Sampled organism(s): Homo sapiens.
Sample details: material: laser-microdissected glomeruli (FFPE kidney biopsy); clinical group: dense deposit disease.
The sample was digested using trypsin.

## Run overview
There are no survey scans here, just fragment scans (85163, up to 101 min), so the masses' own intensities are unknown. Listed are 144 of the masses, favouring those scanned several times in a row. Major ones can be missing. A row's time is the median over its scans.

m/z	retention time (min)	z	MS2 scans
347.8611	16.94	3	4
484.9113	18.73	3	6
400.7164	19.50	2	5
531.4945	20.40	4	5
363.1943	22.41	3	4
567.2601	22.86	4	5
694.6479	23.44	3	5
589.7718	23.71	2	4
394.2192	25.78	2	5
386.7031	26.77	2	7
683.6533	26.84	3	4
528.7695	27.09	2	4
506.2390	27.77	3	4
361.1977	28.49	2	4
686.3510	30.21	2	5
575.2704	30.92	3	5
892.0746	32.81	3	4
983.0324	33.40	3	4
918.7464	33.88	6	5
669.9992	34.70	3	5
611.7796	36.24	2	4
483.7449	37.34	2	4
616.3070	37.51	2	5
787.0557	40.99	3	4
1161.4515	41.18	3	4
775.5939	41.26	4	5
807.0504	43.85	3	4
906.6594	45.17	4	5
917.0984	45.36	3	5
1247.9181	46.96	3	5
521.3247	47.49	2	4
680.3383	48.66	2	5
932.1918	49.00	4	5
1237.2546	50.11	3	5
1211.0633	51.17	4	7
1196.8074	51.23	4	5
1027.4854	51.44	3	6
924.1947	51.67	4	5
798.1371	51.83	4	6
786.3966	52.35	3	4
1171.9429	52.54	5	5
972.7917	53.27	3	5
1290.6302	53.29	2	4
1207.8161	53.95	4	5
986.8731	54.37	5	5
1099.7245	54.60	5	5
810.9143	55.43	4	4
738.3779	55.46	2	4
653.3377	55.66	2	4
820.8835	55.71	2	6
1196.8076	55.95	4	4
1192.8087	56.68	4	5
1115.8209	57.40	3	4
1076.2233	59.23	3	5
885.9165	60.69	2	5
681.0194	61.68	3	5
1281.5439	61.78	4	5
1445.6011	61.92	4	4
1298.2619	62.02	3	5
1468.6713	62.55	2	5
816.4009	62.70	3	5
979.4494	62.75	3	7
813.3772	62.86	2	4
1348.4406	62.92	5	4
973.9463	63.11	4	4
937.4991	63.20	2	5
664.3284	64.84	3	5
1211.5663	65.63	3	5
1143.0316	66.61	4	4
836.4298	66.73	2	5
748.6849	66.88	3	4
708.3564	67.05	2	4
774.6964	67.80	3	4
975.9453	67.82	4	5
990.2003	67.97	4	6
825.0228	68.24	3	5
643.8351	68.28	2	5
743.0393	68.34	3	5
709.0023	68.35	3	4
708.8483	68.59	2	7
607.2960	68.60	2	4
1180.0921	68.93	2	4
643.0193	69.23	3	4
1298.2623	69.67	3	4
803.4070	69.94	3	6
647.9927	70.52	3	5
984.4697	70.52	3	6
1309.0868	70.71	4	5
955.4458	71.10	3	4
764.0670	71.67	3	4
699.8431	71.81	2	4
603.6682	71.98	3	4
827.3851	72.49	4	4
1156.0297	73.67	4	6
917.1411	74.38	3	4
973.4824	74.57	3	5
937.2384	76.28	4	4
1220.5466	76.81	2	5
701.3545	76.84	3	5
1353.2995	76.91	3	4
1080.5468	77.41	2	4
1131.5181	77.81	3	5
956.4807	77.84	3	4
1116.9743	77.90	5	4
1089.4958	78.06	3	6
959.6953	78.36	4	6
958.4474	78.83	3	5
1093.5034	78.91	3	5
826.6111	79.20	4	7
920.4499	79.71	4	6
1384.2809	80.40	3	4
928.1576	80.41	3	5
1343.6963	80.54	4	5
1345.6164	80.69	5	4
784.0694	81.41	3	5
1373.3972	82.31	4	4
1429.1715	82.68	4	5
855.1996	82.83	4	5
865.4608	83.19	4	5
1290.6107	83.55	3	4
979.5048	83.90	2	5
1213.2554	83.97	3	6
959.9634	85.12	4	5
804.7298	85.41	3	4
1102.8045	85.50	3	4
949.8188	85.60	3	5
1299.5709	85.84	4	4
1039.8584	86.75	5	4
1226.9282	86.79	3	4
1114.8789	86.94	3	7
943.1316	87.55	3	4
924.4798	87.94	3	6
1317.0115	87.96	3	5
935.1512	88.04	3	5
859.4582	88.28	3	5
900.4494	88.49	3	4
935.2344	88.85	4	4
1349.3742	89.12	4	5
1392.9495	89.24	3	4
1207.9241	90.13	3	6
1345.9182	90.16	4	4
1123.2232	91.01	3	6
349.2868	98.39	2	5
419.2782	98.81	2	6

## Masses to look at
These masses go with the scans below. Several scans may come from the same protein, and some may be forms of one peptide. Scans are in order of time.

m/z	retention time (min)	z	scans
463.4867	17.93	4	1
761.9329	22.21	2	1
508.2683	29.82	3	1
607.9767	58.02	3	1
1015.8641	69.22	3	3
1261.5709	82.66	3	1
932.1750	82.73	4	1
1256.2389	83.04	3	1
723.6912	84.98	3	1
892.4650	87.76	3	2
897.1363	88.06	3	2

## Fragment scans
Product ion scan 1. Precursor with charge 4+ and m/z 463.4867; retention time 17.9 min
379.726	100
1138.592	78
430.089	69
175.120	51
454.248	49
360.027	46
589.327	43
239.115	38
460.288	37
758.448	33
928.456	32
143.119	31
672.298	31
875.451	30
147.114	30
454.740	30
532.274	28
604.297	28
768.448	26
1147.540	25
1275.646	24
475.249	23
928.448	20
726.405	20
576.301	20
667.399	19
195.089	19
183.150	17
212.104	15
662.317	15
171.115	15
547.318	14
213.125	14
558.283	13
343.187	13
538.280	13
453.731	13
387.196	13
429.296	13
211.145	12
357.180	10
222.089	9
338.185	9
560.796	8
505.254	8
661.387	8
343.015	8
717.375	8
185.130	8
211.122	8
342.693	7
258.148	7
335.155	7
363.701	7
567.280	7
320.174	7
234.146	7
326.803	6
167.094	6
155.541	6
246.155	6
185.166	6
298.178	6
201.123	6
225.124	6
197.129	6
Peaks accounted for: 175.120 (y1) | 211.122 (a2) | 239.115 (b2) | 298.178 (int PIS) | 320.174 (b3-18) | 338.185 (b3) | 357.180 (b6^2) | 363.701 (y6^2) | 460.288 (y4) | 505.254 (y13^3) | 538.280 (y14^3) | 558.283 (b5-18) | 560.796 (y10-18^2) | 576.301 (b5) | 589.327 (y5) | 726.405 (y6) | 875.451 (y15^2) | 928.448 (y8) | 1138.592 (y10) | 1275.646 (y11)
What it could be: {"THVTHHPISDHEATLR": "tentative, 50%", "THVTHHPLSDHEATLR": "tentative, 50%"}
The sequence fits with Ile and with Leu.
Protein: HLA class I histocompatibility antigen, B alpha chain (HLA-B, P01889) (or a close relative)

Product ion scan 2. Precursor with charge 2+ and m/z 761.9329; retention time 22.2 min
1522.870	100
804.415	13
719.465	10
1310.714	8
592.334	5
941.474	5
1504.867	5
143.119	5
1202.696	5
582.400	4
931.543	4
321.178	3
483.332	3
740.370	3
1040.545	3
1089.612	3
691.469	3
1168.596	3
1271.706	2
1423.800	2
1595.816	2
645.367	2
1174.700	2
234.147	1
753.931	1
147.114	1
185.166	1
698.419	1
Peaks accounted for: 147.114 (y1) | 185.166 (a2) | 234.147 (y2) | 321.178 (y3) | 483.332 (b4) | 582.400 (b5) | 592.334 (y6) | 645.367 (b12^2) | 691.469 (a6) | 719.465 (b6) | 804.415 (y8) | 931.543 (b8) | 941.474 (y9) | 1040.545 (y10) | 1089.612 (b10) | 1168.596 (y11) | 1174.700 (a11) | 1202.696 (b11) | 1310.714 (y12) | 1423.800 (y13) | 1522.870 (parent)
What it could be: {"VLK[Methyl]QVHPDTGISSK": "fairly confident, 90%"}
Protein: Histone H2B type 1-D (H2BC5, P58876) (or a close relative)

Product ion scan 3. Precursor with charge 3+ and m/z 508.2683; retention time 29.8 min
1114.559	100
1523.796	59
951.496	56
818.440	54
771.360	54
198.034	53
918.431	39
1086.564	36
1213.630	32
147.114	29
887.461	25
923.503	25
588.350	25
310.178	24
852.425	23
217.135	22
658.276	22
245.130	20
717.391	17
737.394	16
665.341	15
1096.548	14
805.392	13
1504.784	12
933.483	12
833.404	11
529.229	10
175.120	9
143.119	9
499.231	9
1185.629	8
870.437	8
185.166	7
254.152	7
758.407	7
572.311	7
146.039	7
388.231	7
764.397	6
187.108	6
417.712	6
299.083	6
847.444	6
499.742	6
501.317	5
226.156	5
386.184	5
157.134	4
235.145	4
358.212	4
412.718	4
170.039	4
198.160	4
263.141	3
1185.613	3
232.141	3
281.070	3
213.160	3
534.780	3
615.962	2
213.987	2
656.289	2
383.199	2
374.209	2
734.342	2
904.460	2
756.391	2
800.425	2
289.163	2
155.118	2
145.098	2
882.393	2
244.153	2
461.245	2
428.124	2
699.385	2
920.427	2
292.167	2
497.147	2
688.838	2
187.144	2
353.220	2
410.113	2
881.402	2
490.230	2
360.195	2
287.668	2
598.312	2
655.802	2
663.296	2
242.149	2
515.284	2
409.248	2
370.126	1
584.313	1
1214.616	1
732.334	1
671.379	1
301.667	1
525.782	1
Peaks accounted for: 147.114 (y1) | 292.167 (y2-18) | 301.667 (b5^2) | 310.178 (y2) | 383.199 (b6^2) | 409.248 (y3) | 417.712 (b7-18^2) | 461.245 (y7^2) | 572.311 (y4) | 584.313 (b5-18) | 598.312 (b10-18^2) | 671.379 (y5) | 758.407 (y6) | 852.425 (b7) | 904.460 (y7-17) | 923.503 (a8) | 933.483 (b8-18) | 951.496 (b8) | 1086.564 (a9) | 1096.548 (b9-18) | 1114.559 (b9) | 1185.629 (a10) | 1213.630 (b10)
What it could be: {"SRK[Methyl]ESYSVYVYK": "leaning, 65%", "SRKE[Methyl]SYSVYVYK": "doubtful, 15%", "SR[Methyl]KESYSVYVYK": "doubtful, 5%"}
These differ only in where the modification sits.
Protein: Histone H2B type 1-D (H2BC5, P58876) (or a close relative)

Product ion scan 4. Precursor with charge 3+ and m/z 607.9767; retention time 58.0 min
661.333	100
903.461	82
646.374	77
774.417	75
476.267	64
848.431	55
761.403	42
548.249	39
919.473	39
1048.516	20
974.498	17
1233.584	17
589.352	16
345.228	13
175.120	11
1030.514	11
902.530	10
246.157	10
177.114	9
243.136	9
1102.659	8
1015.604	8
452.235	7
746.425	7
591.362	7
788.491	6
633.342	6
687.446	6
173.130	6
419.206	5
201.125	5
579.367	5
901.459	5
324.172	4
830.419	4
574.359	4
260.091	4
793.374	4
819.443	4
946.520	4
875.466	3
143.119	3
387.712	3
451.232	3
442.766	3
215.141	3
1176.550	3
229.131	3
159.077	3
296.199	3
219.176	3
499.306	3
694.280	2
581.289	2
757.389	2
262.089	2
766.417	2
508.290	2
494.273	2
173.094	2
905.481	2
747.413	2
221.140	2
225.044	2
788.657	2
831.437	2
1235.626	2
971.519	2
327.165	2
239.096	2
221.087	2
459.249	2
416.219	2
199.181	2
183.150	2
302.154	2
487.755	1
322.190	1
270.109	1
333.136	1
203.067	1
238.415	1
Peaks accounted for: 159.077 (int AS) | 175.120 (y1) | 203.067 (int SD) | 215.141 (int EI-28) | 229.131 (y2-17) | 243.136 (int EI) | 246.157 (y2) | 260.091 (int SDG) | 302.154 (int GIM) | 345.228 (y3) | 387.712 (b6^2) | 419.206 (b3) | 451.232 (y9-18^2) | 452.235 (b7^2) | 476.267 (y4) | 487.755 (b8^2) | 548.249 (b4) | 589.352 (y5) | 633.342 (a5) | 646.374 (y6) | 661.333 (b5) | 746.425 (a6) | 757.389 (b6-17) | 761.403 (y7) | 774.417 (b6) | 830.419 (y8-18) | 848.431 (y8) | 875.466 (a7) | 901.459 (y9-18) | 903.461 (b7) | 919.473 (y9) | 974.498 (b8) | 1030.514 (y10-18) | 1048.516 (y10) | 1176.550 (b10) | 1233.584 (b11)
What it could be: {"RFDEILEASDGIMVAR": "confident, 99%"}
Protein: Pyruvate kinase PKM (PKM, P14618)
Probable second peptide in the scan: ISLNTLTLNVK (2+), giving 201.125 (b2) | 574.359 (y5) | 687.446 (y6) | 788.491 (y7) | 902.530 (y8) | 1102.659 (y10)

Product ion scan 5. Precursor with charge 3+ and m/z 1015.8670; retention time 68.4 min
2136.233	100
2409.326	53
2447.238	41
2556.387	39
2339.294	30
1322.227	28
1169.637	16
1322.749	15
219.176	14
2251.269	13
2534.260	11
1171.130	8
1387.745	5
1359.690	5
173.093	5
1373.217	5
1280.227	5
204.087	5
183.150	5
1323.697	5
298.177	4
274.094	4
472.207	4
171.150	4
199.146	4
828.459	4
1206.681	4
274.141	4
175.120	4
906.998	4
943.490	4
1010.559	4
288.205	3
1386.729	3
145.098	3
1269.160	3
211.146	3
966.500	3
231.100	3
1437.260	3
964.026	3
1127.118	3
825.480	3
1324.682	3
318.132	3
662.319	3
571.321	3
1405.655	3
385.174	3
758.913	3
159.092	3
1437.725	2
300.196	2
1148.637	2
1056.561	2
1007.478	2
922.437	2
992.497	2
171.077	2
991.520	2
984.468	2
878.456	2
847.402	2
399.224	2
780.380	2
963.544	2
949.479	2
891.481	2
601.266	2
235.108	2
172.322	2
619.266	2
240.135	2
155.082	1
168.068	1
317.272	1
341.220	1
Peaks accounted for: 145.098 (a2) | 155.082 (b2-18) | 173.093 (b2) | 175.120 (y1) | 183.150 (int PI-28) | 211.146 (int PI) | 231.100 (int TE) | 235.108 (int SF) | 274.141 (b3) | 288.205 (y2) | 318.132 (int TES) | 341.220 (int VAVA) | 385.174 (b4-18) | 399.224 (int VALD) | 472.207 (b5-18) | 571.321 (y5) | 619.266 (b6-18) | 825.480 (y15^2) | 828.459 (y7) | 906.998 (y16^2) | 943.490 (y8) | 963.544 (y17^2) | 1056.561 (y9) | 1169.637 (y21^2) | 1322.227 (y24^2) | 1386.729 (y25^2) | 1437.260 (y26^2) | 2136.233 (y19) | 2251.269 (y20) | 2409.326 (y22) | 2556.387 (y23)
What it could be: {"TATESFASDPILYRPVAVALDT[Formyl]KGPEIR": "leaning, 70%", "TATESFASDPILYRPVAVALDTK[Formyl]GPEIR": "doubtful, 20%"}
These differ only in where the modification sits.
Protein: Pyruvate kinase PKM (PKM, P14618)

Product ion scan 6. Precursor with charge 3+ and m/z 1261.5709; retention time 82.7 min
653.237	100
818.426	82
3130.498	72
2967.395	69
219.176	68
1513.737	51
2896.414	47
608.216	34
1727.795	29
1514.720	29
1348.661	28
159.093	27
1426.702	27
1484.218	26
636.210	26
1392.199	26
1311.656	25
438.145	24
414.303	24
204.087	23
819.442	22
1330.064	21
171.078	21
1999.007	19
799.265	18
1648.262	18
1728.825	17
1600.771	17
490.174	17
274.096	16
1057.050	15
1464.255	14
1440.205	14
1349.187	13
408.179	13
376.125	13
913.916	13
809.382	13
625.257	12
Peaks accounted for: 159.093 (imm. W) | 376.125 (b3) | 438.145 (int C[Carbamidomethyl]NY) | 490.174 (b4) | 636.210 (b5-17) | 653.237 (b5) | 799.265 (b6-17) | 818.426 (y7) | 1311.656 (y11) | 1426.702 (y12) | 1440.205 (y25-17^2) | 1484.218 (y26^2) | 1513.737 (y13) | 1727.795 (y15) | 1999.007 (y18) | 2896.414 (y25) | 2967.395 (y26) | 3130.498 (y27)
What it could be: {"[Carbamidomethyl]-GTC[Carbamidomethyl]NYYANSYSFWLATVDVSDMFSKP[Oxidation]QSETLK": "tentative, 40%"}
Protein: Collagen alpha-5(IV) chain (COL4A5, P29400), if the peptide is right

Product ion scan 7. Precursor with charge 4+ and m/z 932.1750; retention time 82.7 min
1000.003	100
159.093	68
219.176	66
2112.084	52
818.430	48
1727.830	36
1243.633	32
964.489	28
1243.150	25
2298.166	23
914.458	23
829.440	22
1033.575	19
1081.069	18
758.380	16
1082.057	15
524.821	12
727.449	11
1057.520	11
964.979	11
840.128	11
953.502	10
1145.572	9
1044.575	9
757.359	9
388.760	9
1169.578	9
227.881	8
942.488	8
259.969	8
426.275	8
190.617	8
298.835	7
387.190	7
Peaks accounted for: 159.093 (imm. W) | 387.190 (int ATVD) | 964.489 (y17^2) | 1000.003 (y18^2) | 1727.830 (y15) | 2112.084 (y19) | 2298.166 (y20)
What it could be: {"GTC[Carbamidomethyl]NYYANSYSFWLATVDVSDM[Oxidation]FSKPQSETLK": "doubtful, 35%", "GTC[Carbamidomethyl]NYYANSYSFWLATVDVSDMFSKP[Oxidation]QSETLK": "doubtful, 20%"}
These differ only in where the modification sits.
Protein: Collagen alpha-5(IV) chain (COL4A5, P29400), if the peptide is right

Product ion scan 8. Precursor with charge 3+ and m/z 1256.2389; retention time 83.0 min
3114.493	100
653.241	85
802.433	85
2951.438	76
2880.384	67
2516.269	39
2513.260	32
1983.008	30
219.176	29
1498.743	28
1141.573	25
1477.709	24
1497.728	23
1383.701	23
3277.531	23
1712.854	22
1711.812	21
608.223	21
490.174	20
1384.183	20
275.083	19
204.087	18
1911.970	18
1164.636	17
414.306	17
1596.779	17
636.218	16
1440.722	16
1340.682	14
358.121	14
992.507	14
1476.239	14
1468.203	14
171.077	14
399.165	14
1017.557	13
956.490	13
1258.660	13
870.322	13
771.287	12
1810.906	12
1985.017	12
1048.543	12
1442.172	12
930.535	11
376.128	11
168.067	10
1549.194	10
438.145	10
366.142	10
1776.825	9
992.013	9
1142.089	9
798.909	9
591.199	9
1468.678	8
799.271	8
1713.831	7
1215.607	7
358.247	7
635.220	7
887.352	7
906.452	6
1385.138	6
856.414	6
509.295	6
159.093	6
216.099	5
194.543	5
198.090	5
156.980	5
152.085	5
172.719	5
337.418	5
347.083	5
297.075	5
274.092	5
Peaks accounted for: 159.093 (imm. W) | 198.090 (b2-18) | 216.099 (b2) | 275.083 (int C[Carbamidomethyl]N) | 358.121 (b3-18) | 376.128 (b3) | 438.145 (int C[Carbamidomethyl]NY) | 490.174 (b4) | 509.295 (y9^2) | 635.220 (b5-18) | 636.218 (b5-17) | 653.241 (b5) | 798.909 (y14^2) | 799.271 (b6-17) | 802.433 (y7) | 856.414 (y15^2) | 870.322 (b7-17) | 887.352 (b7) | 930.535 (y8) | 956.490 (y17^2) | 992.013 (y18^2) | 992.507 (y18^2 M+1) | 1017.557 (y9) | 1048.543 (y19^2) | 1141.573 (y20^2) | 1164.636 (y10) | 1383.701 (y24^2) | 1440.722 (y25^2) | 1476.239 (y26^2) | 1497.728 (y13) | 1498.743 (y13 M+1) | 1596.779 (y14) | 1711.812 (y15) | 1810.906 (y16) | 1911.970 (y17) | 1983.008 (y18) | 2516.269 (y22) | 2880.384 (y25) | 2951.438 (y26) | 3114.493 (y27) | 3277.531 (y28)
What it could be: {"[Carbamidomethyl]-GTC[Carbamidomethyl]NYYANSYSFWLATVDVSDMFSKPQSETLK": "leaning, 65%"}
Protein: Collagen alpha-5(IV) chain (COL4A5, P29400), if the peptide is right

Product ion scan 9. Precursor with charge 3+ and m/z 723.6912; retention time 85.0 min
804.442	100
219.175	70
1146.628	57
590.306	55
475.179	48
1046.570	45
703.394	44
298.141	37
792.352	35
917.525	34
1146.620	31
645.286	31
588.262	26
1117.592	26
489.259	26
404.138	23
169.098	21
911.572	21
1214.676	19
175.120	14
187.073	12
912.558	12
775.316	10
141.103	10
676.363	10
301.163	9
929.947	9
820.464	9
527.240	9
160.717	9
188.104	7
Peaks accounted for: 141.103 (int PA-28) | 169.098 (int PA) | 175.120 (y1) | 298.141 (int PAE) | 404.138 (b2) | 475.179 (b3) | 489.259 (y3) | 588.262 (b4) | 590.306 (y4) | 645.286 (b5) | 703.394 (y5) | 792.352 (b6) | 804.442 (y6) | 917.525 (y7) | 1046.570 (y8) | 1117.592 (y9)
What it could be: {"[Carbamidomethyl]-C[Carbamidomethyl]WALGFYPAEITLTWQR": "leaning, 75%"}
Protein: HLA class I histocompatibility antigen, B alpha chain (HLA-B, P01889) (or a close relative), if the peptide is right

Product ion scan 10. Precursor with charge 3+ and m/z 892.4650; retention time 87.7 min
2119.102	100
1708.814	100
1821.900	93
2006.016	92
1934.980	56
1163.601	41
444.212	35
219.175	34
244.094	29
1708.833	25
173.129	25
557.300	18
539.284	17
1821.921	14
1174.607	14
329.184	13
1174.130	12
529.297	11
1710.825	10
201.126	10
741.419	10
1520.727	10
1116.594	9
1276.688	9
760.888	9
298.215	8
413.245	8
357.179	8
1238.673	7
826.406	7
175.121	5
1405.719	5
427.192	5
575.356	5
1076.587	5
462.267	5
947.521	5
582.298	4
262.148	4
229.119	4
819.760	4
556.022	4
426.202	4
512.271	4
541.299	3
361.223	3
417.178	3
Peaks accounted for: 173.129 (a2) | 175.121 (y1) | 201.126 (b2) | 229.119 (int DI) | 244.094 (int QD) | 262.148 (y2) | 298.215 (int IIA) | 329.184 (b3) | 357.179 (int LQD) | 361.223 (y3) | 413.245 (int DIIA) | 426.202 (b4-18) | 427.192 (b4-17) | 444.212 (b4) | 462.267 (y4) | 539.284 (b5-18) | 557.300 (b5) | 575.356 (y5) | 582.298 (y10^2) | 741.419 (b7) | 760.888 (y13^2) | 826.406 (y14^2) | 947.521 (y8) | 1116.594 (y20^2) | 1163.601 (y10) | 1174.130 (y21^2) | 1276.688 (y11) | 1405.719 (y12) | 1520.727 (y13) | 1708.814 (y15) | 1821.900 (y16) | 1934.980 (y17) | 2006.016 (y18) | 2119.102 (y19)
What it could be: {"SLQDIIAILGMDELSEEDKLTVSR": "confident, 99%"}
Protein: ATP synthase F(1) complex subunit beta, mitochondrial (ATP5F1B, P06576)

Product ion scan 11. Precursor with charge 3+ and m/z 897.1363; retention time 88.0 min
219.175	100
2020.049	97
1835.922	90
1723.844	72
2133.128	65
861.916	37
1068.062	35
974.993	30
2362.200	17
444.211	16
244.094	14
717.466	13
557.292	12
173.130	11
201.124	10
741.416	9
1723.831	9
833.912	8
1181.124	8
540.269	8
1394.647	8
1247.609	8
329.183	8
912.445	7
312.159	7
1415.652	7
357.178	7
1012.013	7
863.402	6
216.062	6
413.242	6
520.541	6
Peaks accounted for: 173.130 (a2) | 201.124 (b2) | 244.094 (int QD) | 312.159 (b3-17) | 329.183 (b3) | 357.178 (int LQD) | 413.242 (int DIIA) | 444.211 (b4) | 540.269 (b5-17) | 557.292 (b5) | 717.466 (y6) | 741.416 (b7) | 861.916 (y15^2) | 974.993 (y17^2) | 1181.124 (y21^2) | 1835.922 (y16) | 2020.049 (y18) | 2133.128 (y19)
What it could be: {"SLQDIIAILGMDELSEEDK[Methyl]LTVSR": "doubtful, 35%"}
Protein: ATP synthase F(1) complex subunit beta, mitochondrial (ATP5F1B, P06576), if the peptide is right

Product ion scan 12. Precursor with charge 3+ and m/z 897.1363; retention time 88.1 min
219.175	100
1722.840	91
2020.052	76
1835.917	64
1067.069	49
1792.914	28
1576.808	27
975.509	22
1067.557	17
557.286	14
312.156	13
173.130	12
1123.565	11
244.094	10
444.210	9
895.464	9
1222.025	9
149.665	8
Peaks accounted for: none
What it could be: none found

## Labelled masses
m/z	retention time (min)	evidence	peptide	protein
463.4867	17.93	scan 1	THVTHHPISDHEATLR (I or L uncertain)	HLA-B (or a close relative)
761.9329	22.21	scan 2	VLK[Methyl]QVHPDTGISSK	H2BC5 (or a close relative)
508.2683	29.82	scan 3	SRK[Methyl]ESYSVYVYK (site uncertain)	H2BC5 (or a close relative)
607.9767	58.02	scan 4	RFDEILEASDGIMVAR	PKM
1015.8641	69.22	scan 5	TATESFASDPILYRPVAVALDT[Formyl]KGPEIR (site uncertain)	PKM
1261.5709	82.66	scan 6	[Carbamidomethyl]-GTC[Carbamidomethyl]NYYANSYSFWLATVDVSDMFSKP[Oxidation]QSETLK (only a guess)	COL4A5, if the peptide is right
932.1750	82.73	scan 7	GTC[Carbamidomethyl]NYYANSYSFWLATVDVSDM[Oxidation]FSKPQSETLK (only a guess)	COL4A5, if the peptide is right
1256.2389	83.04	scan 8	[Carbamidomethyl]-GTC[Carbamidomethyl]NYYANSYSFWLATVDVSDMFSKPQSETLK (uncertain)	COL4A5, if the peptide is right
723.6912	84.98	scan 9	[Carbamidomethyl]-C[Carbamidomethyl]WALGFYPAEITLTWQR (uncertain)	HLA-B (or a close relative), if the peptide is right
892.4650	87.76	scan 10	SLQDIIAILGMDELSEEDKLTVSR	ATP5F1B
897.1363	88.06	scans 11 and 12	SLQDIIAILGMDELSEEDK[Methyl]LTVSR (only a guess)	ATP5F1B, if the peptide is right

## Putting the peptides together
- Scans 2 and 3: 2 peptides of Histone H2B type 1-D (H2BC5, P58876). These scans cover residues 33-58 of its 126 residues. Each could also come from a close relative.
- Scans 4 and 5: 2 peptides of Pyruvate kinase PKM (PKM, P14618). These scans cover residues 93-120 and 279-294 of its 531 residues.